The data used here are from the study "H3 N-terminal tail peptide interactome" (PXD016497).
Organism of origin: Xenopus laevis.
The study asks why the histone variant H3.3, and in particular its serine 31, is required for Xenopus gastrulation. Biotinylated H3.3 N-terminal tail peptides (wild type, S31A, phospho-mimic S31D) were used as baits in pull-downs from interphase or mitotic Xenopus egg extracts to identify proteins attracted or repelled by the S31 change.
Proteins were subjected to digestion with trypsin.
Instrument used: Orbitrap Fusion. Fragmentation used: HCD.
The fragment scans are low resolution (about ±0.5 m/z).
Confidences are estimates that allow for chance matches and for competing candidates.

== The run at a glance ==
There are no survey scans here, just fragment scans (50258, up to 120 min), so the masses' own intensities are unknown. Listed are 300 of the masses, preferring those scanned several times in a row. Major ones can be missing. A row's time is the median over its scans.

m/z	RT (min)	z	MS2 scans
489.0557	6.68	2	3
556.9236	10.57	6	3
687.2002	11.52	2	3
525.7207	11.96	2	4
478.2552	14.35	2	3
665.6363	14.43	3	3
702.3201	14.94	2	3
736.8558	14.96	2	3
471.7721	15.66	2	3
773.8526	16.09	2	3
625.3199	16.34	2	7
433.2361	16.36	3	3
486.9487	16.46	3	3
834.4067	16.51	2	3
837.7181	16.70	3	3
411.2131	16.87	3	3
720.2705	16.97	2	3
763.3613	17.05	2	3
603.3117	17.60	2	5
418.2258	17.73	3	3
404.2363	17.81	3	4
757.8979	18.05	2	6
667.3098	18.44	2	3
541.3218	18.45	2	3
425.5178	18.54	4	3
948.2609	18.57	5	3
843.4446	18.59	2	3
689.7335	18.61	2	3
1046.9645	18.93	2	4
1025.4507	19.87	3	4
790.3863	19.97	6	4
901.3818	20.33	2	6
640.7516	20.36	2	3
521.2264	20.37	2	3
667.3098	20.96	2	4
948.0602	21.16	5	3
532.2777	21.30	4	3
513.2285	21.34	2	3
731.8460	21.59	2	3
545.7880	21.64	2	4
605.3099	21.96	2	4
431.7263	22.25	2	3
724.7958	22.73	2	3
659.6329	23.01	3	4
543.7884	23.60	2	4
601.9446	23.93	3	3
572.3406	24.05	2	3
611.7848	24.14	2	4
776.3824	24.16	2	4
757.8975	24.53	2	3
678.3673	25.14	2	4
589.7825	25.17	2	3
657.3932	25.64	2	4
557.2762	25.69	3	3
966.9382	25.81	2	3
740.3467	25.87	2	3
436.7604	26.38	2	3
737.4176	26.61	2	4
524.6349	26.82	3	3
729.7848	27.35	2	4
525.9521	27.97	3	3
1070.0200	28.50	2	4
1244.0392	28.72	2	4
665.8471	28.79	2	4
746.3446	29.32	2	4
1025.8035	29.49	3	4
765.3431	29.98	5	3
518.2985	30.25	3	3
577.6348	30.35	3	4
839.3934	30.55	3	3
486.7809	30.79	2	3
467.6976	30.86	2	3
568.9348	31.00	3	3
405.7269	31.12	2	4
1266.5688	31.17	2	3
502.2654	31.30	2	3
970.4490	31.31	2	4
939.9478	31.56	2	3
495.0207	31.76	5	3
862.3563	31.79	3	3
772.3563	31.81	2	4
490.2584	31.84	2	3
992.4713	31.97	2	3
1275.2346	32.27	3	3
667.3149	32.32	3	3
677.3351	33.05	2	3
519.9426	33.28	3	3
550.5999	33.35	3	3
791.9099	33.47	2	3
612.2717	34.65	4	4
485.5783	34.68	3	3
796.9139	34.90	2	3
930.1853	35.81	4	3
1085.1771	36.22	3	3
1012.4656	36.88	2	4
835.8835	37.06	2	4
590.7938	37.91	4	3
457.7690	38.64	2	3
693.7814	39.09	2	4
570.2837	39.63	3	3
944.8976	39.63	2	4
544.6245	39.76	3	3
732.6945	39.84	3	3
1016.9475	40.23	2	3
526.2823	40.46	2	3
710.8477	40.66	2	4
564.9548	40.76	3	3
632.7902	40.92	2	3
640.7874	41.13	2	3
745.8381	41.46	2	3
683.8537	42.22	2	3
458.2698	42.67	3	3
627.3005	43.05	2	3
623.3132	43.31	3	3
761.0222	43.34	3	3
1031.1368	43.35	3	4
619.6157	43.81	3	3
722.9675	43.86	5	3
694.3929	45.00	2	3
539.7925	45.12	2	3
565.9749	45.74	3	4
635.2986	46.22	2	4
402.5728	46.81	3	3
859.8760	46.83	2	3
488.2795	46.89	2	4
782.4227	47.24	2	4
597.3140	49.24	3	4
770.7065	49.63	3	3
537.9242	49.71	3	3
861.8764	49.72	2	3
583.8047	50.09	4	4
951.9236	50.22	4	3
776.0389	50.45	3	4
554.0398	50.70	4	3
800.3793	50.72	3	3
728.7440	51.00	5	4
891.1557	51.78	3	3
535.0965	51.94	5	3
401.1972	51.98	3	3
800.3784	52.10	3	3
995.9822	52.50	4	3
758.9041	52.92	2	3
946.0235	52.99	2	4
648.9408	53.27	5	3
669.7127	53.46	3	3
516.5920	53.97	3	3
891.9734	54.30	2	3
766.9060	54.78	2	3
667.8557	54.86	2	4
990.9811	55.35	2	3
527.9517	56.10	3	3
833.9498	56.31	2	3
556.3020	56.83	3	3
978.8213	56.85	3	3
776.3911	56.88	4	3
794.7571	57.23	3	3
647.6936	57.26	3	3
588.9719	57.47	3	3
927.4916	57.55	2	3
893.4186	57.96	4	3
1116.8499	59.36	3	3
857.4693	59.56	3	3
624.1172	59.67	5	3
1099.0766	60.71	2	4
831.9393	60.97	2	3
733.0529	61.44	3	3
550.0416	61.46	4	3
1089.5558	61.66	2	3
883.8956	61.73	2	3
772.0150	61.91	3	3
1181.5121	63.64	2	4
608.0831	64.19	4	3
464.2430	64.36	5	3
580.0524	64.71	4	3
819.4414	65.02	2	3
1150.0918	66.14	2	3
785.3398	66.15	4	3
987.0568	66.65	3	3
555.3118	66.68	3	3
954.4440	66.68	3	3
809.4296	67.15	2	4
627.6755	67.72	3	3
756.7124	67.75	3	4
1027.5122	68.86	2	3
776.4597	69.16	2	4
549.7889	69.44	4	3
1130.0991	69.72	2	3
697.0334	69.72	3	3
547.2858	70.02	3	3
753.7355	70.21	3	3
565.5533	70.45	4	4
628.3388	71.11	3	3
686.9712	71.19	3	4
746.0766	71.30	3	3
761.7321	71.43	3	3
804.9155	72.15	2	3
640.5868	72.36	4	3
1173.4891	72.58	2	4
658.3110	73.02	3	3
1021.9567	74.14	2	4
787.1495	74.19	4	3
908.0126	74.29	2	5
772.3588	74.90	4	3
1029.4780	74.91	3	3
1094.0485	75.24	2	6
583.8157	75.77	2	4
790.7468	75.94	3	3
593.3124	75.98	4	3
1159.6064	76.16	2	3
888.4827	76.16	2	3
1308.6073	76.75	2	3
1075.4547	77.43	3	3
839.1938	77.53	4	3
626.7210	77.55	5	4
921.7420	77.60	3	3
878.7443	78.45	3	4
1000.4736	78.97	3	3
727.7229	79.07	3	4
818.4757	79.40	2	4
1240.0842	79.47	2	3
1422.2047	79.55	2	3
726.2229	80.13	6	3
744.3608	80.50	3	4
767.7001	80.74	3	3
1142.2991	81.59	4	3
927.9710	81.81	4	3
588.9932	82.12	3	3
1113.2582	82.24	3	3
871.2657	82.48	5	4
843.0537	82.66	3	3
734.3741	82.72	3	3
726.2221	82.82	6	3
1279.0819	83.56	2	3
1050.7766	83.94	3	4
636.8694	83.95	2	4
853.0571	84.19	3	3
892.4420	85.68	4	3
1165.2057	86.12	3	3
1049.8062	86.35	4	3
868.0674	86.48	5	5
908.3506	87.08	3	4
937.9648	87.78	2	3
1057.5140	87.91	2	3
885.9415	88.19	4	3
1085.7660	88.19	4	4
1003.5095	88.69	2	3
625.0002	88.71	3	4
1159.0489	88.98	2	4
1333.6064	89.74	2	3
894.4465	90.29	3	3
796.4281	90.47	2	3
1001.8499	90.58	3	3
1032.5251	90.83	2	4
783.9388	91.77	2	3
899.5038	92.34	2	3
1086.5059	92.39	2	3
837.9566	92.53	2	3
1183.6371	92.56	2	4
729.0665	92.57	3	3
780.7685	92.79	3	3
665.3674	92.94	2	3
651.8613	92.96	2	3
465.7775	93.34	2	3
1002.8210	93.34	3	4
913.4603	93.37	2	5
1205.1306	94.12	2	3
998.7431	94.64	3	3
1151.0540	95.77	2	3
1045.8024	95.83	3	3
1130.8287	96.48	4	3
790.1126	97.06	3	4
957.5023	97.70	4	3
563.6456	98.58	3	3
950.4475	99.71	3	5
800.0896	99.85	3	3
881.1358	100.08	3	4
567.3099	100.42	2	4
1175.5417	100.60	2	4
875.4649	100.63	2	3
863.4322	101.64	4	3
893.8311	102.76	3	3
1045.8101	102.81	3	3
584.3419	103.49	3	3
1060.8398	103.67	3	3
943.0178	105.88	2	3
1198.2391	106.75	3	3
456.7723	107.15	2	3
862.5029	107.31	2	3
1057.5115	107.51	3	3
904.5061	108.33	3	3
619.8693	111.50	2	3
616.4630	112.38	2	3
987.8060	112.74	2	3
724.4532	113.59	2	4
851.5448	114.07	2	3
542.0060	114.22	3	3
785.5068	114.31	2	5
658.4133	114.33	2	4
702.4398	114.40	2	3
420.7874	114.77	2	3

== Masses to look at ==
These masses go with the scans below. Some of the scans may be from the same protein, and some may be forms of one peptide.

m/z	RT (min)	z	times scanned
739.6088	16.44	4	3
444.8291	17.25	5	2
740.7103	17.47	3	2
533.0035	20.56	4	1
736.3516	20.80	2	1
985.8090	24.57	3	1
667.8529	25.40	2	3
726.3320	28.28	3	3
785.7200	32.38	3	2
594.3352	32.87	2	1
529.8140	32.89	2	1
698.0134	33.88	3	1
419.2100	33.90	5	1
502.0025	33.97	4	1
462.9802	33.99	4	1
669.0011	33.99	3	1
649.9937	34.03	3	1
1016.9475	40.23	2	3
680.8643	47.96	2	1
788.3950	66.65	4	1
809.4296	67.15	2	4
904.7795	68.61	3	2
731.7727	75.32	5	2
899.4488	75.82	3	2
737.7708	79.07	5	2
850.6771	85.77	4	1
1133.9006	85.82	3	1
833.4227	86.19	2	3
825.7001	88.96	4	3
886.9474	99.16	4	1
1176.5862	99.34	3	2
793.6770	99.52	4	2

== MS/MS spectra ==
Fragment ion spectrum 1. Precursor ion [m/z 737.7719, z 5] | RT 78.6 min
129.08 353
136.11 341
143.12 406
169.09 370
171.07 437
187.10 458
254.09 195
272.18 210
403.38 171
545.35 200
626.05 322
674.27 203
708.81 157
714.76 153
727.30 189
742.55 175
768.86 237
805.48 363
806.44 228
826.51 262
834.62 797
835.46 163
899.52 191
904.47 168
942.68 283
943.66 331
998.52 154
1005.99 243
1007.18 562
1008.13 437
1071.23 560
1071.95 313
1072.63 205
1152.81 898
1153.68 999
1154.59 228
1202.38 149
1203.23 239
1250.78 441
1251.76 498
Peaks accounted for: {"545.35": "y4", "1072.63": "y9", "942.68": "y15^2", "1007.18": "y16^2 +E", "1071.23": "y17^2 +Q", "714.76": "y17^3", "1152.81": "y18^2 +Y", "768.86": "y18^3", "1202.38": "y19^2 +V", "1250.78": "y20^2 +P", "171.07": "b2 +VA", "272.18": "b3 +T", "254.09": "b3-H2O", "143.12": "a2", "136.11": "Y immonium"}
Candidate: VATIGTKPDSNTPVYQESYERM(+15.99)EALVTE(+14.02)LKER
Certainty: unlikely, 10%
Next best: VATIGTKPDSNTPVYQESYERM(+15.99)E(+14.02)ALVTELKER (unlikely, 5%); VATIGTKPDSNTPVYQESYE(+14.02)RM(+15.99)EALVTELKER (unlikely, 5%); VATIGTKPDSNTPVYQESYER(+14.02)M(+15.99)EALVTELKER (unlikely, 5%)
Same sequence; the site is what is uncertain.

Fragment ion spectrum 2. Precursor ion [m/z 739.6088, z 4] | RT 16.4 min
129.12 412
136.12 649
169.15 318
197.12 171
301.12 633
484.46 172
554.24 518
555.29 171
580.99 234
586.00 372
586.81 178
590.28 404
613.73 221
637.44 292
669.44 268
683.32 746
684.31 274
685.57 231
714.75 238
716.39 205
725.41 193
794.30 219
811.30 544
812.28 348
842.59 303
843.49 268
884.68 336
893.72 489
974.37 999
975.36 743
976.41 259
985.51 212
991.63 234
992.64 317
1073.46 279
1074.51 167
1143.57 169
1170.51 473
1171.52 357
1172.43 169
Peaks accounted for: {"554.24": "y4", "683.32": "y5 +E", "811.30": "y6 +Q", "974.37": "y7 +Y", "1073.46": "y8 +V", "1170.51": "y9 +P", "586.00": "y9^2", "301.12": "b2 +YH", "985.51": "b9", "1143.57": "b11 +GT", "893.72": "b17^2", "991.63": "b19^2 +PV", "794.30": "y13^2 or y6-NH3", "842.59": "y14^2 or b16^2", "136.12": "Y immonium", "555.29": "y4+i", "684.31": "y5+i", "812.28": "y6+i", "975.36": "y7+i", "1074.51": "y8+i", "1171.52": "y9+i"}
Candidate: YHGDKVATIGTKPDSNTPVYQESYER
Certainty: probable, 90%
Next best: none found

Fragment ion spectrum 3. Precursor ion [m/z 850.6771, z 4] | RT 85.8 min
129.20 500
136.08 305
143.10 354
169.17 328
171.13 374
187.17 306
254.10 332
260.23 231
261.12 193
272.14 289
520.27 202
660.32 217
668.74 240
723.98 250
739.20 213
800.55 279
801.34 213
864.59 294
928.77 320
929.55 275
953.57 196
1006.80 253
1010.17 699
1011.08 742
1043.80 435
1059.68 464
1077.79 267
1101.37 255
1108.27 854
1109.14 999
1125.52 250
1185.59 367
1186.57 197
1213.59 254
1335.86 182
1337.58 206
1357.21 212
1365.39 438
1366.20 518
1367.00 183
Peaks accounted for: {"260.23": "y2 +LK", "864.59": "y14^2", "928.77": "y15^2 +Q", "1010.17": "y16^2 +Y", "1059.68": "y17^2 +V", "1108.27": "y18^2 +P", "739.20": "y18^3", "1365.39": "y23^2", "1043.80": "y27^3", "171.13": "b2 +VA", "272.14": "b3 +T", "1185.59": "b12", "129.20": "y1-H2O", "254.10": "b3-H2O", "143.10": "a2", "953.57": "b10-NH3 or y24^3", "136.08": "Y immonium", "1186.57": "b12+i"}
Candidate: VATIGTKPDSNTPVYQE(+14.02)SYERM(+15.99)EALVTELK
Certainty: unlikely, 5%
Next best: VATIGTKPDSNTPVYQESYE(+14.02)RM(+15.99)EALVTELK (unlikely, 5%); VATIGTKPDSNTPVYQESYERM(+15.99)E(+14.02)ALVTELK (unlikely, 5%); VATIGTKPDSNTPVYQESYERM(+15.99)EALVTE(+14.02)LK (unlikely, 5%)
Same sequence; the site is what is uncertain.

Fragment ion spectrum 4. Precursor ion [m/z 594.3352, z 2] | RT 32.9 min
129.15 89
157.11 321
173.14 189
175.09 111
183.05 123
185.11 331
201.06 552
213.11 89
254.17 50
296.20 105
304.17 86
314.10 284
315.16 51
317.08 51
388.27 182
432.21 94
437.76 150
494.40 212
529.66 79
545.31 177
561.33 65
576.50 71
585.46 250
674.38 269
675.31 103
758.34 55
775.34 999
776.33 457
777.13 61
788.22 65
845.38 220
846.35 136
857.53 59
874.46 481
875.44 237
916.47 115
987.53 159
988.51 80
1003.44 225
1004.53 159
Peaks accounted for: {"175.09": "y1 +R", "304.17": "y2 +E", "432.21": "y3 +K", "545.31": "y4 +L", "674.38": "y5 +E", "775.34": "y6 +T", "388.27": "y6^2", "874.46": "y7 +V", "437.76": "y7^2", "987.53": "y8 +L", "494.40": "y8^2", "529.66": "y9^2 +A", "201.06": "b2 +EA", "314.10": "b3 +L", "157.11": "y1-H2O", "758.34": "y6-NH3", "857.53": "y7-NH3", "183.05": "b2-H2O", "296.20": "b3-H2O", "173.14": "a2", "585.46": "prec-H2O^2", "675.31": "y5+i", "776.33": "y6+i", "875.44": "y7+i", "988.51": "y8+i"}
Candidate: EALVTELKER
Certainty: confident, 99%
Next best: none found

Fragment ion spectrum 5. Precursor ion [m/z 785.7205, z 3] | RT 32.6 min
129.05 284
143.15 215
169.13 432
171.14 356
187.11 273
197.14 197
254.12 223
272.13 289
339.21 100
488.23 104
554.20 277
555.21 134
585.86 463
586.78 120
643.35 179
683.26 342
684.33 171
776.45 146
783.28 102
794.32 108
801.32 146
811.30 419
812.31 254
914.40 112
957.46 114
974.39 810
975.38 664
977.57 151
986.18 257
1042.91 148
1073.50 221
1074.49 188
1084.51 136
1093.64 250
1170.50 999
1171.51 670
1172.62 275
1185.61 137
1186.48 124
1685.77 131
Relative to scan 2, this peptide measures about 600.27 Da lighter. Shared peaks include scan 2's y4, y5, y6, y7, y8, y9 and y9^2.
Peaks accounted for: {"554.20": "y4", "683.26": "y5 +E", "811.30": "y6 +Q", "974.39": "y7 +Y", "1073.50": "y8 +V", "1170.50": "y9 +P", "585.86": "y9^2", "957.46": "y16^2", "986.18": "y17^2 +G", "1042.91": "y18^2 +I", "171.14": "b2 +VA", "272.13": "b3 +T", "1084.51": "b11", "1185.61": "b12 +T", "254.12": "b3-H2O", "143.15": "a2", "643.35": "a7", "794.32": "y13^2 or y6-NH3", "555.21": "y4+i", "684.33": "y5+i", "812.31": "y6+i", "1074.49": "y8+i", "1171.51": "y9+i", "1186.48": "b12+i"}
Candidate: VATIGTKPDSNTPVYQESYER
Certainty: confident, 99%
Next best: none found

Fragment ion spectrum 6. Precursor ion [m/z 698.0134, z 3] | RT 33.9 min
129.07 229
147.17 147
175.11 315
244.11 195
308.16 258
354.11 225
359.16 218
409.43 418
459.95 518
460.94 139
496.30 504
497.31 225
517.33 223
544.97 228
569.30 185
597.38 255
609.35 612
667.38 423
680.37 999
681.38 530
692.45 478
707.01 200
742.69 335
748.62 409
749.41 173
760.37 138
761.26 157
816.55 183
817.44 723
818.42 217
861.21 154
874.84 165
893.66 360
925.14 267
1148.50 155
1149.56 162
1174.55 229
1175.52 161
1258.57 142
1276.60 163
Peaks accounted for: {"175.11": "y1 +R", "359.16": "y3 +LA", "496.30": "y4 +H", "609.35": "y5 +L", "680.37": "y6 +A", "817.44": "y7 +H", "409.43": "y7^2", "459.95": "y8^2 +T", "517.33": "y9^2 +D", "1148.50": "y10 +D", "748.62": "y13^2 +YAL", "544.97": "y14^3 +H", "874.84": "y15^2 +D", "925.14": "y16^2 +T", "244.11": "b3 +SGV", "760.37": "b7", "1174.55": "b11", "707.01": "b13^2 +TH", "742.69": "b14^2 +A", "569.30": "a6", "497.31": "y4+i", "681.38": "y6+i", "818.42": "y7+i", "1175.52": "b11+i"}
Candidate: SGVTDHYALDDTHALHLAR
Certainty: confident, 99%
Next best: none found

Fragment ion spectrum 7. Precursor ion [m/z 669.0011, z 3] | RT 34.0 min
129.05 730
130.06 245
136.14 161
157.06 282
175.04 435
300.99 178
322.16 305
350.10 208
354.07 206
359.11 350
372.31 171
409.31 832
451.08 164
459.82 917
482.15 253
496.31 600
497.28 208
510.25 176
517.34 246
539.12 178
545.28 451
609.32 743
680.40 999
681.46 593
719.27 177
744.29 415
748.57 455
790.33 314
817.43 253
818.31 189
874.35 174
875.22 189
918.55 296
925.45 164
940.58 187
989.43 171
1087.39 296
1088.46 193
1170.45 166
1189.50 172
Relative to scan 6, the neutral mass is about 87.04 Da lighter. The peaks in common include that scan's y7, y7^2, y8^2, y9^2, y13^2, y14^3, y15^2 and y16^2. Shifted by that mass: scan 6's b3 to 157.06 (b2 here), b11 to 1087.39 (b10 here).
Peaks accounted for: {"175.04": "y1 +R", "359.11": "y3 +LA", "496.31": "y4 +H", "609.32": "y5 +L", "680.40": "y6 +A", "817.43": "y7 +H", "409.31": "y7^2", "918.55": "y8 +T", "459.82": "y8^2", "517.34": "y9^2 +D", "748.57": "y13^2", "545.28": "y14^3 +H", "874.35": "y15^2 +D", "925.45": "y16^2 +T", "157.06": "b2 +GV", "510.25": "b5 +TDH", "744.29": "b7 +YA", "1087.39": "b10 +LDD", "1170.45": "b11-H2O", "129.05": "a2", "482.15": "a5", "136.14": "Y immonium", "497.28": "y4+i", "1088.46": "b10+i"}
Candidate: GVTDHYALDDTHALHLAR
Certainty: confident, 99%
Next best: none found

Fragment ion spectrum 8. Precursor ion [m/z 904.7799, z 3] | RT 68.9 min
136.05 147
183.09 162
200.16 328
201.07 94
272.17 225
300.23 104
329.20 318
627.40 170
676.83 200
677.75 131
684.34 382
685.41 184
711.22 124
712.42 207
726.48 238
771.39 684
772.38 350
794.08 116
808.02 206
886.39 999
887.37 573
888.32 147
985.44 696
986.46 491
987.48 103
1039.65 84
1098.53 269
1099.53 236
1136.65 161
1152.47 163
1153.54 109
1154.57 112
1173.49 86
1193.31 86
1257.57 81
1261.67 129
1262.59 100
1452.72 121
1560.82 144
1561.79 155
Peaks accounted for: {"272.17": "y2 +PR", "627.40": "y6", "684.34": "y7 +G", "771.39": "y8 +S", "886.39": "y9 +D", "985.44": "y10 +V", "1098.53": "y11 +L", "1261.67": "y12 +Y", "1560.82": "y15 +PCV", "1257.57": "y23^2", "200.16": "b2 +AQ", "329.20": "b3 +E", "1152.47": "b10", "676.83": "b12^2 +PC", "726.48": "b13^2 +V", "808.02": "b14^2 +Y", "183.09": "b2-NH3", "136.05": "Y immonium", "685.41": "y7+i", "772.38": "y8+i", "887.37": "y9+i", "986.46": "y10+i", "1099.53": "y11+i", "1153.54": "b10+i", "1262.59": "y12+i", "1561.79": "y15+i"}
Candidate: AQEIAM(+15.99)QNHLPCVYLVDSGGANLPR
Certainty: confident, 99%
Next best: none found

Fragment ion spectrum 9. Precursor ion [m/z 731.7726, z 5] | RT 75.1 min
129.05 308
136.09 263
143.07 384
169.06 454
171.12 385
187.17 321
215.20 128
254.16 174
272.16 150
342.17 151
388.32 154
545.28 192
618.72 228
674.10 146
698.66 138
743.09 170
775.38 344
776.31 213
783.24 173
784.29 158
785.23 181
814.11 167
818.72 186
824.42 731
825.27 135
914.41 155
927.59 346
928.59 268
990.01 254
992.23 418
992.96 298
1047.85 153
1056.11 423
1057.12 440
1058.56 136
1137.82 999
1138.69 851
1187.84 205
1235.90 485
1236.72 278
Against scan 5, this peptide measures about 1299.69 Da heavier. The peaks in common include scan 5's b2 and b3. Moved by the same mass, divided by the ion's charge: that scan's y9^2 to 1235.90 (y20^2 here).
Peaks accounted for: {"545.28": "y4", "775.38": "y6 +TE", "388.32": "y6^2", "1058.56": "y9 +ALV", "1187.84": "y10 +E", "927.59": "y15^2", "992.23": "y16^2 +E", "1056.11": "y17^2 +Q", "1137.82": "y18^2 +Y", "1235.90": "y20^2 +PV", "824.42": "y20^3", "171.12": "b2 +VA", "272.16": "b3 +T", "254.16": "b3-H2O", "143.07": "a2", "136.09": "Y immonium", "776.31": "y6+i"}
Candidate: VATIGTKPDSNTPVYQESYERMEALVTELKER
Certainty: probable, 90%
Next best: none found

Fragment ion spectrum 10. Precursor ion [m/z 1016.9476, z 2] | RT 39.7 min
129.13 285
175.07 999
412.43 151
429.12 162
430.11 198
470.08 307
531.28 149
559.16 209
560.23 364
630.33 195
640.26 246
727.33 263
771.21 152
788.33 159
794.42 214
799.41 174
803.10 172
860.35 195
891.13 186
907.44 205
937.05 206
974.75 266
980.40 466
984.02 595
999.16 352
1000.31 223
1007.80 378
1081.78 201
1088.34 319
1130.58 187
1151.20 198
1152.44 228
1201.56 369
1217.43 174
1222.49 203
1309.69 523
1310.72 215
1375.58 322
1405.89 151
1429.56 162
Peaks accounted for: {"175.07": "y1 +R", "560.23": "y4 +LHC(+31.99)", "860.35": "y8", "1088.34": "y10 +DL", "1217.43": "y11 +E", "1375.58": "y13 +SA", "430.11": "b5", "559.16": "b6 +E", "429.12": "y3-H2O", "937.05": "y18-H2O^2", "640.26": "b7-H2O", "727.33": "b8-H2O", "531.28": "a6", "630.33": "a7", "788.33": "a9", "1007.80": "prec-H2O^2"}
Candidate: AATGEEVSAEDLGGADLHC(+31.99)R
Certainty: possible, 40%
Next best: none found

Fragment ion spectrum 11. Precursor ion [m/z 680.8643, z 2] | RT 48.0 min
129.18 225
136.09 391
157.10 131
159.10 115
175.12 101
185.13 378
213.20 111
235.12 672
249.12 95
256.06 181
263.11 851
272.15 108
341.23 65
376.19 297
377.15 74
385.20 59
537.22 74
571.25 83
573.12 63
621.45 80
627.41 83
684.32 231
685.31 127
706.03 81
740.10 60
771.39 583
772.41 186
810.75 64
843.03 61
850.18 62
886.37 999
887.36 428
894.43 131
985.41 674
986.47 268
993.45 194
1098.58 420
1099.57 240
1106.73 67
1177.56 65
Compared with scan 8, this peptide measures about 1351.60 Da lighter. Shared peaks include scan 8's y2, y6, y7, y8, y9, y10 and y11.
Peaks accounted for: {"175.12": "y1 +R", "272.15": "y2 +P", "385.20": "y3 +L", "627.41": "y6 +GAN", "684.32": "y7 +G", "771.39": "y8 +S", "886.37": "y9 +D", "985.41": "y10 +V", "1098.58": "y11 +L", "263.11": "b2 +VY", "376.19": "b3 +L", "157.10": "y1-H2O", "235.12": "a2", "136.09": "Y immonium", "377.15": "b3+i", "685.31": "y7+i", "772.41": "y8+i", "887.36": "y9+i", "986.47": "y10+i", "1099.57": "y11+i"}
Candidate: VYLVDSGGANLPR
Certainty: confident, 99%
Next best: none found

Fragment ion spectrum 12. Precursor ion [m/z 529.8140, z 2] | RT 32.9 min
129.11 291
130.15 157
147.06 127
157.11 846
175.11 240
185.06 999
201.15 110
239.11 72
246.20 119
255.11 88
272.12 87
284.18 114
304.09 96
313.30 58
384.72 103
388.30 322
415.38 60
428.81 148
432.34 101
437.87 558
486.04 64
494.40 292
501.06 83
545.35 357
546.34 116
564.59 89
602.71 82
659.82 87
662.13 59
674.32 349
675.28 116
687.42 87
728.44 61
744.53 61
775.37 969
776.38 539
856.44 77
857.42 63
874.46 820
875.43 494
Relative to scan 4, the neutral mass is about 129.04 Da lighter. The peaks in common include that scan's y3, y4, y5, y6, y6^2, y7, y7^2 and y8^2. Moved by the same mass: scan 4's b3 to 185.06 (b2 here).
Peaks accounted for: {"175.11": "y1 +R", "304.09": "y2 +E", "432.34": "y3 +K", "545.35": "y4 +L", "674.32": "y5 +E", "775.37": "y6 +T", "388.30": "y6^2", "874.46": "y7 +V", "437.87": "y7^2", "494.40": "y8^2 +L", "185.06": "b2 +AL", "284.18": "b3 +V", "428.81": "y7-H2O^2", "157.11": "a2", "546.34": "y4+i", "675.28": "y5+i", "776.38": "y6+i", "875.43": "y7+i"}
Candidate: ALVTELKER
Certainty: confident, 99%
Next best: none found

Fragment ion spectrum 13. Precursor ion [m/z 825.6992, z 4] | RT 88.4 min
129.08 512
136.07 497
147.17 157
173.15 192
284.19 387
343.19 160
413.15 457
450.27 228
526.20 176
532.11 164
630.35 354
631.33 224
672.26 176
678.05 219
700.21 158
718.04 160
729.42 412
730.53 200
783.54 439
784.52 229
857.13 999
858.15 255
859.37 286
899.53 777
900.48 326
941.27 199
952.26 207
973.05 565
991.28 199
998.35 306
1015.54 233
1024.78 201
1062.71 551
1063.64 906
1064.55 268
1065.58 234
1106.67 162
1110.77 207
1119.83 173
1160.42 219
Peaks accounted for: {"147.17": "y1 +K", "630.35": "y6", "729.42": "y7 +V", "899.53": "y9 +GI", "450.27": "y9^2", "1062.71": "y10 +Y", "532.11": "y10^2", "973.05": "y18^2", "343.19": "b3 +KTL", "783.54": "b14^2", "857.13": "b15^2 +F", "941.27": "b17^2 +PA", "998.35": "b18^2 +D", "1119.83": "b20^2 +EL", "129.08": "y1-H2O", "1110.77": "b20-H2O^2", "136.07": "Y immonium", "730.53": "y7+i", "900.48": "y9+i"}
Candidate: KTLDVTVEKPEDPLFPADELYGIVGANLKK
Certainty: probable, 90%
Next best: none found

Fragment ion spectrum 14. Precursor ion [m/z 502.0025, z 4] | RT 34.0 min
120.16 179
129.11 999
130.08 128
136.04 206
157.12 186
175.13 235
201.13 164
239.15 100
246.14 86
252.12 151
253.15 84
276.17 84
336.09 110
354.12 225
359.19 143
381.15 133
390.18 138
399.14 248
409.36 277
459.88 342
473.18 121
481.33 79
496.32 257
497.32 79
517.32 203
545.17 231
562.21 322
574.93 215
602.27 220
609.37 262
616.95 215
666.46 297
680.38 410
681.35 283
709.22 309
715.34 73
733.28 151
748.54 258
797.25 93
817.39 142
The same neutral mass as scan 7, in a different charge state and at about the same time. The peaks in common include that scan's y4, y5, y6, y7^2, y8^2, y9^2, y13^2 and y14^3.
Peaks accounted for: {"175.13": "y1 +R", "246.14": "y2 +A", "359.19": "y3 +L", "496.32": "y4 +H", "609.37": "y5 +L", "680.38": "y6 +A", "409.36": "y7^2 +H", "459.88": "y8^2 +T", "517.32": "y9^2 +D", "574.93": "y10^2 +D", "748.54": "y13^2 +YAL", "545.17": "y14^3 +H", "157.12": "b2 +GV", "129.11": "a2", "817.39": "y14^2 or y7", "136.04": "Y immonium", "497.32": "y4+i"}
Candidate: GVTDHYALDDTHALHLAR
Certainty: confident, 99%
Next best: none found

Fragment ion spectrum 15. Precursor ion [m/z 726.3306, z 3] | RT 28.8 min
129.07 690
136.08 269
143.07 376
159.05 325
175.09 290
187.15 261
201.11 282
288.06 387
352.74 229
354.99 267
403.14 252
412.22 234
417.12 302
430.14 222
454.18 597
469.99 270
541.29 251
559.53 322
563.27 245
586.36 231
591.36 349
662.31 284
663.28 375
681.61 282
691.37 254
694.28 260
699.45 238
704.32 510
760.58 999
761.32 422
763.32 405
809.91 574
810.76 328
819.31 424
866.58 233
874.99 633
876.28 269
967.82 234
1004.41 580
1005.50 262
Peaks accounted for: {"454.18": "y3 +C(+47.98)RK", "591.36": "y4 +H", "704.32": "y5 +L", "352.74": "y5^2", "819.31": "y6 +D", "1004.41": "y9 +GGA", "559.53": "y10^2 +L", "681.61": "y12^2 +ED", "760.58": "y14^2 +SA", "809.91": "y15^2 +V", "967.82": "y18^2 +GEE", "143.07": "b2 +AA", "430.14": "b5 +TGE", "129.07": "y1-H2O", "412.22": "b5-H2O", "541.29": "b6-H2O", "1005.50": "y9+i"}
Candidate: AATGEEVSAEDLGGADLHC(+47.98)RK
Certainty: probable, 85%
Next best: none found

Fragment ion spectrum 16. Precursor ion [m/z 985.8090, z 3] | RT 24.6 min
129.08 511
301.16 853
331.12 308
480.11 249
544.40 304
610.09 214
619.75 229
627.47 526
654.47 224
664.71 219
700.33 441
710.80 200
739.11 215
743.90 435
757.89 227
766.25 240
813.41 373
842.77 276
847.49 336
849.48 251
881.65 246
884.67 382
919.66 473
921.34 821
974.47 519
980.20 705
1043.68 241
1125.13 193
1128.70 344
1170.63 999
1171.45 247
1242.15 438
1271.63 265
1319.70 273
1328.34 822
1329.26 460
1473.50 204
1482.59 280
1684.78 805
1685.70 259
The same neutral mass as scan 2, in a different charge state, but 8 min later. The peaks in common include scan 2's b2, y7 and y9.
Peaks accounted for: {"974.47": "y7", "1170.63": "y9 +PV", "1271.63": "y10 +T", "1684.78": "y14", "1128.70": "y20^2", "1242.15": "y22^2 +KV", "1328.34": "y24^2 +GD", "301.16": "b2 +YH", "700.33": "b6", "842.77": "y14^2 or b16^2", "980.20": "prec-H2O^3", "1171.45": "y9+i", "1685.70": "y14+i"}
Candidate: YHGDKVATIGTKPDSNTPVYQESYER
Certainty: probable, 90%
Next best: none found

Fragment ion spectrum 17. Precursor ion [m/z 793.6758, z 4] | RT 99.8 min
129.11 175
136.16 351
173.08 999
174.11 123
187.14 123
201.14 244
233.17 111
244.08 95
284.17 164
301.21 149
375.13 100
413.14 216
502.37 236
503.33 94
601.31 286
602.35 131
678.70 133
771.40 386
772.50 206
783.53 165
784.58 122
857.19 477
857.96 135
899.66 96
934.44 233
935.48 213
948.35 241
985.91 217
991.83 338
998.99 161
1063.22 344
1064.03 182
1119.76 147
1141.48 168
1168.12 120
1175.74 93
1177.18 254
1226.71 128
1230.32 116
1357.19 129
Relative to scan 13, this peptide measures about 128.09 Da lighter. Shared peaks include that scan's b14^2, b15^2 and b20^2. Shifted by that mass: scan 13's y6 to 502.37 (y5 here), y7 to 601.31 (y6 here), y9 to 771.40 (y8 here), y10 to 934.44 (y9 here).
Peaks accounted for: {"502.37": "y5", "601.31": "y6 +V", "301.21": "y6^2", "771.40": "y8 +GI", "934.44": "y9 +Y", "678.70": "b12^2", "783.53": "b14^2 +PL", "857.19": "b15^2 +F", "998.99": "b18^2 +PAD", "1063.22": "b19^2 +E", "1119.76": "b20^2 +L", "129.11": "y1-H2O", "136.16": "Y immonium", "503.33": "y5+i", "602.35": "y6+i", "772.50": "y8+i"}
Candidate: KTLDVTVEKPEDPLFPADELYGIVGANLK
Certainty: probable, 90%
Next best: none found

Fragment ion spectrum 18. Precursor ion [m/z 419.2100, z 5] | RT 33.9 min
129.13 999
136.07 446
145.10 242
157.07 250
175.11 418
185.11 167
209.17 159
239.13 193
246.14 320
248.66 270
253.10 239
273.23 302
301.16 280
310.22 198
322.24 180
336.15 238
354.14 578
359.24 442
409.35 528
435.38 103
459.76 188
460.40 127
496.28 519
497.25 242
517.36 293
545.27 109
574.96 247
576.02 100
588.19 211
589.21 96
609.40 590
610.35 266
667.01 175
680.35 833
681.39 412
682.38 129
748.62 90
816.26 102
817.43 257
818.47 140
The same neutral mass as scan 6, at another charge and at about the same time. Shared peaks include scan 6's y5, y6, y7, y7^2, y8^2, y9^2, y13^2 and y14^3.
Peaks accounted for: {"175.11": "y1 +R", "246.14": "y2 +A", "359.24": "y3 +L", "496.28": "y4 +H", "248.66": "y4^2", "609.40": "y5 +L", "680.35": "y6 +A", "817.43": "y7 +H", "409.35": "y7^2", "459.76": "y8^2 +T", "517.36": "y9^2 +D", "574.96": "y10^2 +D", "667.01": "y12^2 +AL", "748.62": "y13^2 +Y", "545.27": "y14^3 +H", "145.10": "b2 +SG", "588.19": "b11^2", "157.07": "y1-H2O", "136.07": "Y immonium", "610.35": "y5+i", "681.39": "y6+i", "818.47": "y7+i"}
Candidate: SGVTDHYALDDTHALHLAR
Certainty: confident, 99%
Next best: none found

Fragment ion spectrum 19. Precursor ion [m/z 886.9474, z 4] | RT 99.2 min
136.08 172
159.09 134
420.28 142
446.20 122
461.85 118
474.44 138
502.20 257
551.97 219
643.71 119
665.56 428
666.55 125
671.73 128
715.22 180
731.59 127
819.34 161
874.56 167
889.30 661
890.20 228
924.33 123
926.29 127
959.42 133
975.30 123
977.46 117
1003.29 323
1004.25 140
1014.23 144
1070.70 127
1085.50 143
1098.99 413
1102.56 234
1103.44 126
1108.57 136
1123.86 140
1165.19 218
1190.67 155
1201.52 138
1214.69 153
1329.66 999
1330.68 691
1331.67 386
Peaks accounted for: {"959.42": "y8", "1329.66": "y12", "665.56": "y12^2", "889.30": "y17^2", "924.33": "y18^2 +A", "819.34": "b8", "1003.29": "b10 +IA", "502.20": "b10^2", "1102.56": "b11 +V", "551.97": "b11^2", "1201.52": "b12 +V", "1214.69": "y11-H2O", "1085.50": "b11-NH3", "715.22": "y6 or y13^2", "1098.99": "y22^2 or b23-H2O^2", "136.08": "Y immonium", "1004.25": "b10+i", "1103.44": "b11+i", "1330.68": "y12+i"}
Candidate: MSSQGISQIAVVM(+15.99)GSCTAGGAYVPAMADESIIVRK via the M+1 peak
Certainty: probable, 90%
Next best: none found

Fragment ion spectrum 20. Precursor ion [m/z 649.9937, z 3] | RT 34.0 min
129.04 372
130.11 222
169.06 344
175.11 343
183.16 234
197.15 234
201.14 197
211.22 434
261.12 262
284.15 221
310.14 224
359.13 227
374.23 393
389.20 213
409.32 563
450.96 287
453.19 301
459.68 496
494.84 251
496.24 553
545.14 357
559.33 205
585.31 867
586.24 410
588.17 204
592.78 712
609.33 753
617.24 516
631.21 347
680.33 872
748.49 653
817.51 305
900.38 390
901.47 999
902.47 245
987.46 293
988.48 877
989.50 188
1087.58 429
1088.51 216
Relative to scan 14, this peptide measures about 57.02 Da lighter. The peaks in common include scan 14's y3, y4, y5, y6, y7^2, y8^2, y13^2 and y14^3.
Peaks accounted for: {"175.11": "y1 +R", "359.13": "y3 +LA", "496.24": "y4 +H", "609.33": "y5 +L", "680.33": "y6 +A", "817.51": "y7 +H", "409.32": "y7^2", "459.68": "y8^2 +T", "631.21": "y11^2 +LDD", "748.49": "y13^2 +YA", "545.14": "y14^3 +H", "617.24": "y16^3 +TD", "201.14": "b2 +VT", "453.19": "b4 +DH", "450.96": "y8-H2O^2", "183.16": "b2-H2O", "588.17": "a5"}
Candidate: VTDHYALDDTHALHLAR
Certainty: confident, 99%
Next best: none found

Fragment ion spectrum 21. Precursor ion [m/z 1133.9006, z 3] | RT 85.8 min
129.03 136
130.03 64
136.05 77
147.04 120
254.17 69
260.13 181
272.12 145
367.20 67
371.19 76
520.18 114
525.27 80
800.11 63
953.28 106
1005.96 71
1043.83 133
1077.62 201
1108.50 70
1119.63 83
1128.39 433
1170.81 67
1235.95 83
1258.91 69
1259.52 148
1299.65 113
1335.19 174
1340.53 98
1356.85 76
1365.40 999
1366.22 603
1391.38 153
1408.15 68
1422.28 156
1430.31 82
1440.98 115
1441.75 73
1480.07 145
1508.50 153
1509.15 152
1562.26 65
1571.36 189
Peaks accounted for: {"147.04": "y1 +K", "260.13": "y2 +L", "800.11": "y13^2", "1108.50": "y18^2", "1259.52": "y21^2 +SNT", "1365.40": "y23^2 +PD", "1480.07": "y25^2 +TK", "1508.50": "y26^2 +G", "1005.96": "y26^3", "1043.83": "y27^3 +I", "1077.62": "y28^3 +T", "272.12": "b3 +VAT", "129.03": "y1-H2O", "371.19": "y3-H2O", "254.17": "b3-H2O", "367.20": "b4-H2O", "525.27": "b6-H2O", "1340.53": "b24-H2O^2", "953.28": "y24^3 or b10-NH3", "136.05": "Y immonium"}
Candidate: VATIGTKPDSNTPVYQESYERM(+15.99)E(+14.02)ALVTELK
Certainty: unlikely, 15%
Next best: VATIGTKPDSNTPVYQESYERM(+15.99)EALVTE(+14.02)LK (unlikely, 10%)
Same sequence; the site is what is uncertain.

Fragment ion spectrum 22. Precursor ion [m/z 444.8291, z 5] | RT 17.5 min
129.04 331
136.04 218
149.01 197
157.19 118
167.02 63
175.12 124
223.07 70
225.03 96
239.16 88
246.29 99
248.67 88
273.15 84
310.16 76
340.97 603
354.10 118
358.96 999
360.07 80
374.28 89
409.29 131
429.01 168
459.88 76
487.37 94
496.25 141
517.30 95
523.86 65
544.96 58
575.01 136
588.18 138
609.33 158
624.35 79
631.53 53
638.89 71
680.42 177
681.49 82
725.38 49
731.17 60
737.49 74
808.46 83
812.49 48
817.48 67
Compared with scan 6, this peptide measures about 128.09 Da heavier. Shared peaks include scan 6's y4, y5, y6, y7, y7^2, y8^2, y9^2 and y14^3.
Peaks accounted for: {"175.12": "y1 +R", "496.25": "y4 +HLA", "248.67": "y4^2", "609.33": "y5 +L", "680.42": "y6 +A", "340.97": "y6^2", "817.48": "y7 +H", "409.29": "y7^2", "459.88": "y8^2 +T", "517.30": "y9^2 +D", "575.01": "y10^2 +D", "631.53": "y11^2 +L", "544.96": "y14^3 +HYA", "273.15": "b3 +KSG", "588.18": "b6 +VTD", "725.38": "b7 +H", "354.10": "b4-H2O or b7-H2O^2", "136.04": "Y immonium", "681.49": "y6+i"}
Candidate: KSGVTDHYALDDTHALHLAR
Certainty: confident, 99%
Next best: none found

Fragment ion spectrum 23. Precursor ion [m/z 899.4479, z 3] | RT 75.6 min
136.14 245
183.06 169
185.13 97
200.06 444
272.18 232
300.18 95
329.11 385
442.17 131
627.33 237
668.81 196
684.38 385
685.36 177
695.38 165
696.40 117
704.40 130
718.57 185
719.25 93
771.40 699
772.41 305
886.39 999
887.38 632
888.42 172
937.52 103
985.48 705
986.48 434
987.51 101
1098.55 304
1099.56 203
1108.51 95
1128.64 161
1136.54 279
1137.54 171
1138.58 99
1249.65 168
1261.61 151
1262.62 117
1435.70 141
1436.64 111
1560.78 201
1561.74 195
Compared with scan 8, this peptide measures about 16.00 Da lighter. Recurring here: that scan's b3, y2, y6, y7, y8, y10, y11 and y15. Moved by the same mass, divided by the ion's charge: that scan's b10 to 1136.54, b12^2 to 668.81, b13^2 to 718.57.
Peaks accounted for: {"272.18": "y2 +PR", "627.33": "y6", "684.38": "y7 +G", "771.40": "y8 +S", "985.48": "y10 +VD", "1098.55": "y11 +L", "1560.78": "y15", "200.06": "b2 +AQ", "329.11": "b3 +E", "442.17": "b4 +I", "1136.54": "b10", "668.81": "b12^2 +PC", "1435.70": "b13 +V", "718.57": "b13^2", "183.06": "b2-NH3", "1108.51": "a10", "886.39": "y9 or b8", "1261.61": "y12 or b24^2", "136.14": "Y immonium", "685.36": "y7+i", "986.48": "y10+i", "1137.54": "b10+i", "1436.64": "b13+i", "1561.74": "y15+i"}
Candidate: AQEIAMQNHLPCVYLVDSGGANLPR
Certainty: confident, 99%
Next best: none found

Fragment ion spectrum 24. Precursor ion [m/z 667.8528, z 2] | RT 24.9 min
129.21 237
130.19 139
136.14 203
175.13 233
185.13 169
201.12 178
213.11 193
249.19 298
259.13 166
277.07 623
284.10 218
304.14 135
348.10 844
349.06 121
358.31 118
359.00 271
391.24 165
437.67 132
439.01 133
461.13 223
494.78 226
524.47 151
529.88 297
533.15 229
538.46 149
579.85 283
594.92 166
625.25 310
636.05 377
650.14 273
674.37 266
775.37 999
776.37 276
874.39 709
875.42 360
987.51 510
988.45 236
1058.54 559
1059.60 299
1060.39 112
Compared with scan 4, the neutral mass is about 147.04 Da heavier. Shared peaks include that scan's y2, y5, y6, y7, y7^2, y8, y8^2 and y9^2. Shifted by that mass: that scan's b2 to 348.10 (b3 here), b3 to 461.13 (b4 here).
Peaks accounted for: {"175.13": "y1 +R", "304.14": "y2 +E", "674.37": "y5 +ELK", "775.37": "y6 +T", "874.39": "y7 +V", "437.67": "y7^2", "987.51": "y8 +L", "494.78": "y8^2", "1058.54": "y9 +A", "529.88": "y9^2", "277.07": "b2 +M(+15.99)E", "348.10": "b3 +A", "461.13": "b4 +L", "259.13": "b2-H2O", "776.37": "y6+i", "875.42": "y7+i", "988.45": "y8+i", "1059.60": "y9+i"}
Candidate: M(+15.99)EALVTELKER
Certainty: confident, 99%
Next best: none found

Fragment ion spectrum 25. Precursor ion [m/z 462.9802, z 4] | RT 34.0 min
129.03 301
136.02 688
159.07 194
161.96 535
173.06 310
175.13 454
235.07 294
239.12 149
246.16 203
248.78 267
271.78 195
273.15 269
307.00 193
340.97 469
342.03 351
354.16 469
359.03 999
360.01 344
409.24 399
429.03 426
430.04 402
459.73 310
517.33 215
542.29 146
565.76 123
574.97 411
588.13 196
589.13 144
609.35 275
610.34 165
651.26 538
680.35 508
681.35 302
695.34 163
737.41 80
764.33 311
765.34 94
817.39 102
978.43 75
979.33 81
Relative to scan 20, this peptide measures about 99.07 Da lighter. Recurring here: scan 20's y1, y5, y6 and y8^2. Moved by the same mass: scan 20's b4 to 354.16 (b3 here).
Peaks accounted for: {"175.13": "y1 +R", "246.16": "y2 +A", "248.78": "y4^2 +HL", "609.35": "y5 +L", "680.35": "y6 +A", "340.97": "y6^2", "459.73": "y8^2 +TH", "307.00": "y8^3", "574.97": "y10^2 +DD", "354.16": "b3 +TDH", "588.13": "b5 +YA", "565.76": "y10-H2O^2", "517.33": "y9^2 or b4", "817.39": "y7 or y14^2", "136.02": "Y immonium"}
Candidate: TDHYALDDTHALHLAR
Certainty: confident, 99%
Next best: none found

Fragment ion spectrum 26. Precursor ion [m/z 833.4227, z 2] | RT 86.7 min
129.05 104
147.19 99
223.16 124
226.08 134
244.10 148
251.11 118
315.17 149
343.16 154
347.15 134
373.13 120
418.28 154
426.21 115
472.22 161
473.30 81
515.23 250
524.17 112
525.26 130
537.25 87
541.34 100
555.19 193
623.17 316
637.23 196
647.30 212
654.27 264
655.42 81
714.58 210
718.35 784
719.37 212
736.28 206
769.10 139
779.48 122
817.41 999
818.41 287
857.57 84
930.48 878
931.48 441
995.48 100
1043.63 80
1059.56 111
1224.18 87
Peaks accounted for: {"147.19": "y1 +K", "347.15": "y3 +TV", "418.28": "y4 +A", "647.30": "y6 +ND", "718.35": "y7 +A", "817.41": "y8 +V", "930.48": "y9 +I", "1043.63": "y10 +L", "244.10": "b3 +VSG", "343.16": "b4 +V", "472.22": "b5 +E", "623.17": "b6 +C(+47.98)", "736.28": "b7 +L", "129.05": "y1-H2O", "515.23": "y5-H2O", "226.08": "b3-H2O", "315.17": "a4", "719.37": "y7+i", "818.41": "y8+i", "931.48": "y9+i"}
Candidate: VSGVEC(+47.98)LIVANDATVK
Certainty: probable, 90%
Next best: none found

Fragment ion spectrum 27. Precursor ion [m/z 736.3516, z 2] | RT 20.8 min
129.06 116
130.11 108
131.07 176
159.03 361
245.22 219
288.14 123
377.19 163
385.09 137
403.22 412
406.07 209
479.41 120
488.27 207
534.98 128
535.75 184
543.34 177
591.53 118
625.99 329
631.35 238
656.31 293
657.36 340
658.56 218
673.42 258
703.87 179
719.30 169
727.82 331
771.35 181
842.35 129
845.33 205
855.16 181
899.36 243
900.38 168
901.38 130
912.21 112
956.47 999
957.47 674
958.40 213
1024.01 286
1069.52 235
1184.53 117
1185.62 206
Peaks accounted for: {"406.07": "y3 +CRK", "543.34": "y4 +H", "656.31": "y5 +L", "771.35": "y6 +D", "842.35": "y7 +A", "899.36": "y8 +G", "956.47": "y9 +G", "1069.52": "y10 +L", "535.75": "y10^2", "1184.53": "y11 +D", "657.36": "y12^2 +E", "159.03": "b2 +SA", "288.14": "b3 +E", "403.22": "b4 +D", "129.06": "y1-H2O", "385.09": "b4-H2O", "131.07": "a2", "488.27": "a5", "900.38": "y8+i", "957.47": "y9+i"}
Candidate: SAEDLGGADLHCRK
Certainty: confident, 99%
Next best: none found

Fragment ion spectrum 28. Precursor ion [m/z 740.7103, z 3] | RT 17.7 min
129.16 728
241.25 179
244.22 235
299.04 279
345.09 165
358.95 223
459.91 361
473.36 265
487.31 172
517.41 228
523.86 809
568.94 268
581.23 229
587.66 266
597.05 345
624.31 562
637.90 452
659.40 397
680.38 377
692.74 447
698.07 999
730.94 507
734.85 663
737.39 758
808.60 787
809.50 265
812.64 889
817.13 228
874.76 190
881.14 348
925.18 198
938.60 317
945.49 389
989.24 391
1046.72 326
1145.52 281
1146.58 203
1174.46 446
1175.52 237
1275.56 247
Relative to scan 6, the neutral mass is about 128.09 Da heavier. Shared peaks include that scan's b11. Shifted by that mass: that scan's y3 to 487.31 (y4 here), y4 to 624.31 (y5 here), y5 to 737.39 (y6 here), y6 to 808.60 (y7 here), y7 to 945.49 (y8 here).
Peaks accounted for: {"487.31": "y4", "624.31": "y5 +H", "737.39": "y6 +L", "808.60": "y7 +A", "945.49": "y8 +H", "1046.72": "y9 +T", "523.86": "y9^2", "581.23": "y10^2 +D", "730.94": "y13^2 +ALD", "812.64": "y14^2 +Y", "881.14": "y15^2 +H", "938.60": "y16^2 +D", "989.24": "y17^2 +T", "692.74": "y18^3 +V", "345.09": "b4", "459.91": "b5 +D", "597.05": "b6 +H", "299.04": "b6^2", "1174.46": "b11", "1275.56": "b12 +T", "129.16": "y1-H2O", "244.22": "b3 or y4^2", "587.66": "b11^2 or y15^3", "734.85": "prec-H2O^3", "809.50": "y7+i", "1175.52": "b11+i"}
Candidate: SGVTDHYALDDTHALHLARK
Certainty: confident, 99%
Next best: none found

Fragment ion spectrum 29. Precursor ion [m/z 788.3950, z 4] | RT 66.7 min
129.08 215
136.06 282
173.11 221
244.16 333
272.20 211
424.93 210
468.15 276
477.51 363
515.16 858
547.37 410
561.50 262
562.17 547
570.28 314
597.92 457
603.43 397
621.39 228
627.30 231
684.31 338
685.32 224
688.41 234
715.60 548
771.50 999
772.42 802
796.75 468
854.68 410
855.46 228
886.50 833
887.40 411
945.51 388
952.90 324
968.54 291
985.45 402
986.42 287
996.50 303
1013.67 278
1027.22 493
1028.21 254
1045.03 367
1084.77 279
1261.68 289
Relative to scan 23, this peptide measures about 454.23 Da heavier. Shared peaks include scan 23's y2, y6, y7, y8 and y10. Shifted by that mass, divided by the ion's charge: scan 23's b13^2 to 945.51 (b16^2 here).
Peaks accounted for: {"272.20": "y2 +PR", "570.28": "y5 +ANL", "627.30": "y6 +G", "684.31": "y7 +G", "771.50": "y8 +S", "886.50": "y9 +D", "985.45": "y10 +V", "1261.68": "y12 +YL", "424.93": "b7^2", "715.60": "b12^2", "547.37": "b14^3 +LP", "597.92": "b15^3 +C(+47.98)", "945.51": "b16^2 +V", "1027.22": "b17^2 +Y", "968.54": "y10-NH3", "136.06": "Y immonium", "887.40": "y9+i", "986.42": "y10+i"}
Candidate: HLRAQEIAMQNHLPC(+47.98)VYLVDSGGANLPR
Certainty: probable, 85%
Next best: none found

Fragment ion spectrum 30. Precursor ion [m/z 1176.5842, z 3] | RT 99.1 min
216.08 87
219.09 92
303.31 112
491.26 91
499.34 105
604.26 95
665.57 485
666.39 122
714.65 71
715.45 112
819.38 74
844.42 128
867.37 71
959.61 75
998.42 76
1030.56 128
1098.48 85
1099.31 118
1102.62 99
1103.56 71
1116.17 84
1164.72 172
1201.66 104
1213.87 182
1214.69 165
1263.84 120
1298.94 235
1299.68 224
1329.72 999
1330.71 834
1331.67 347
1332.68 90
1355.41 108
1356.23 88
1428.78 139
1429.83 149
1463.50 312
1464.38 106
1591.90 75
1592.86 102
Peaks accounted for: {"303.31": "y2 +RK", "715.45": "y6", "844.42": "y7 +E", "959.61": "y8 +D", "1030.56": "y9 +A", "1329.72": "y12 +PAM", "665.57": "y12^2", "1428.78": "y13 +V", "1591.90": "y14 +Y", "1098.48": "y22^2", "1213.87": "y24^2 +VM", "1298.94": "y26^2 +AV", "1355.41": "y27^2 +I", "219.09": "b2 +MS", "491.26": "b5 +SQG", "604.26": "b6 +I", "819.38": "b8 +SQ", "1102.62": "b11 +IAV", "1201.66": "b12 +V", "867.37": "b18-H2O^2", "1103.56": "b11+i", "1330.71": "y12+i", "1429.83": "y13+i"}
Candidate: MSSQGISQIAVVMGSCTAGGAYVPAMADESIIVRK
Certainty: probable, 90%
Next best: none found

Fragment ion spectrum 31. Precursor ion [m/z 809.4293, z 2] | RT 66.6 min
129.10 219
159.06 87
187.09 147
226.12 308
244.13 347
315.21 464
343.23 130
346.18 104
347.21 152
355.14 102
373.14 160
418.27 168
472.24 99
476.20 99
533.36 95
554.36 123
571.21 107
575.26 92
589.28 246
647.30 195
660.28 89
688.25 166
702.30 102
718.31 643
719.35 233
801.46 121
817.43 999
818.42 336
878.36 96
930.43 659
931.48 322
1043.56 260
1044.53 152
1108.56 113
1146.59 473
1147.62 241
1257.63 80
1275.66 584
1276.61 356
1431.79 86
Against scan 26, this peptide measures about 47.99 Da lighter. The peaks in common include scan 26's b5, y3, y4, y6, y7, y8, y9 and y10. Moved by the same mass: scan 26's b6 to 575.26, b7 to 688.25.
Peaks accounted for: {"347.21": "y3 +TVK", "418.27": "y4 +A", "533.36": "y5 +D", "647.30": "y6 +N", "718.31": "y7 +A", "817.43": "y8 +V", "930.43": "y9 +I", "1043.56": "y10 +L", "1146.59": "y11 +C", "1275.66": "y12 +E", "1431.79": "y14 +GV", "187.09": "b2 +VS", "244.13": "b3 +G", "343.23": "b4 +V", "472.24": "b5 +E", "575.26": "b6 +C", "688.25": "b7 +L", "801.46": "b8 +I", "129.10": "y1-H2O", "1257.63": "y12-H2O", "226.12": "b3-H2O", "159.06": "a2", "315.21": "a4", "660.28": "a7", "719.35": "y7+i", "818.42": "y8+i", "931.48": "y9+i", "1044.53": "y10+i", "1147.62": "y11+i", "1276.61": "y12+i"}
Candidate: VSGVECLIVANDATVK
Certainty: confident, 99%
Next best: none found

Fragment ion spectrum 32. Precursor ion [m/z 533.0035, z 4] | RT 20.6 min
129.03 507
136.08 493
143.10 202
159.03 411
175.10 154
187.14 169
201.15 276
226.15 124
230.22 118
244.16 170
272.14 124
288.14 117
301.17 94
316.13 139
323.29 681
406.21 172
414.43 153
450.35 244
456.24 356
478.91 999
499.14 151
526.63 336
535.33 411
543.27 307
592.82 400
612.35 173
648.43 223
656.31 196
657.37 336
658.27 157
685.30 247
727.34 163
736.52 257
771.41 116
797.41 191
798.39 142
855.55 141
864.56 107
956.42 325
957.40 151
Relative to scan 15, the neutral mass is about 47.99 Da lighter. Recurring here: that scan's b2. Shifted by that mass: scan 15's y3 to 406.21, y4 to 543.27, y5 to 656.31, y6 to 771.41, y9 to 956.42.
Peaks accounted for: {"406.21": "y3 +CRK", "543.27": "y4 +H", "272.14": "y4^2", "656.31": "y5 +L", "771.41": "y6 +D", "450.35": "y8^2 +GA", "956.42": "y9 +G", "478.91": "y9^2", "535.33": "y10^2 +L", "592.82": "y11^2 +D", "657.37": "y12^2 +E", "736.52": "y14^2 +SA", "143.10": "b2 +AA", "244.16": "b3 +T", "301.17": "b4 +G", "129.03": "y1-H2O", "648.43": "y12-H2O^2", "226.15": "b3-H2O", "727.34": "b8-H2O or y14-H2O^2", "957.40": "y9+i"}
Candidate: AATGEEVSAEDLGGADLHCRK
Certainty: confident, 99%
Next best: none found

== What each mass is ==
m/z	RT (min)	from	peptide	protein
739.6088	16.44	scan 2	YHGDKVATIGTKPDSNTPVYQESYER	mccc2.S
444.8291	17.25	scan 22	KSGVTDHYALDDTHALHLAR	mccc2.S
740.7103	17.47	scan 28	SGVTDHYALDDTHALHLARK	mccc2.S
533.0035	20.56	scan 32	AATGEEVSAEDLGGADLHCRK	mccc2.S
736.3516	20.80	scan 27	SAEDLGGADLHCRK	mccc2.S
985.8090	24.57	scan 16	YHGDKVATIGTKPDSNTPVYQESYER	mccc2.S
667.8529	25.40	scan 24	M(+15.99)EALVTELKER	mccc2.S
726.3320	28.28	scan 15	AATGEEVSAEDLGGADLHC(+47.98)RK	mccc2.S
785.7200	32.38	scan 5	VATIGTKPDSNTPVYQESYER	mccc2.S
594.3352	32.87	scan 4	EALVTELKER	mccc2.S
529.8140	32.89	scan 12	ALVTELKER	mccc2.S
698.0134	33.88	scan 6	SGVTDHYALDDTHALHLAR	mccc2.S
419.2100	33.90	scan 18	SGVTDHYALDDTHALHLAR	mccc2.S
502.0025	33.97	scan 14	GVTDHYALDDTHALHLAR	mccc2.S
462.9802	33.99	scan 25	TDHYALDDTHALHLAR	mccc2.S
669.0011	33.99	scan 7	GVTDHYALDDTHALHLAR	mccc2.S
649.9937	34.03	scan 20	VTDHYALDDTHALHLAR	mccc2.S
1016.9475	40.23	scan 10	AATGEEVSAEDLGGADLHC(+31.99)R (only a guess)	mccc2.S, if the peptide is right
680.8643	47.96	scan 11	VYLVDSGGANLPR	mccc2.S
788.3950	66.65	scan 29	HLRAQEIAMQNHLPC(+47.98)VYLVDSGGANLPR	mccc2.S
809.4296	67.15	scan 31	VSGVECLIVANDATVK	mccc2.S
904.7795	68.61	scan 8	AQEIAM(+15.99)QNHLPCVYLVDSGGANLPR	mccc2.S
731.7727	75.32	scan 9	VATIGTKPDSNTPVYQESYERMEALVTELKER	mccc2.S
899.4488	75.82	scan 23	AQEIAMQNHLPCVYLVDSGGANLPR	mccc2.S
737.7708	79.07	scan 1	VATIGTKPDSNTPVYQESYERM(+15.99)EALVTE(+14.02)LKER (only a guess)	mccc2.S, if the peptide is right
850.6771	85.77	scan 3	VATIGTKPDSNTPVYQE(+14.02)SYERM(+15.99)EALVTELK (only a guess)	mccc2.S, if the peptide is right
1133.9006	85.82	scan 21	VATIGTKPDSNTPVYQESYERM(+15.99)E(+14.02)ALVTELK (only a guess)	mccc2.S, if the peptide is right
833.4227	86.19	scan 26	VSGVEC(+47.98)LIVANDATVK	mccc2.S
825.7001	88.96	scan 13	KTLDVTVEKPEDPLFPADELYGIVGANLKK	mccc2.S
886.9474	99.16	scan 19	MSSQGISQIAVVM(+15.99)GSCTAGGAYVPAMADESIIVRK via the M+1 peak	mccc2.S
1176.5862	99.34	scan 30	MSSQGISQIAVVMGSCTAGGAYVPAMADESIIVRK	mccc2.S
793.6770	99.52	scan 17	KTLDVTVEKPEDPLFPADELYGIVGANLK	mccc2.S

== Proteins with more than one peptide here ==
- Scans 2, 4, 5, 6, 7, 8, 9, 11, 12, 13, 14, 15, 16, 17, 18, 19, 20, 22, 23, 24, 25, 26, 27, 28, 29, 30, 31 and 32: 21 peptides of Methylcrotonoyl-CoA carboxylase beta chain, mitochondrial (mccc2.S, A2VD97). These scans cover residues 22-58, 125-140, 152-179, 200-234, 248-288 and 297-326 of its 562 residues. Scans 1, 3, 10 and 21 may belong here too.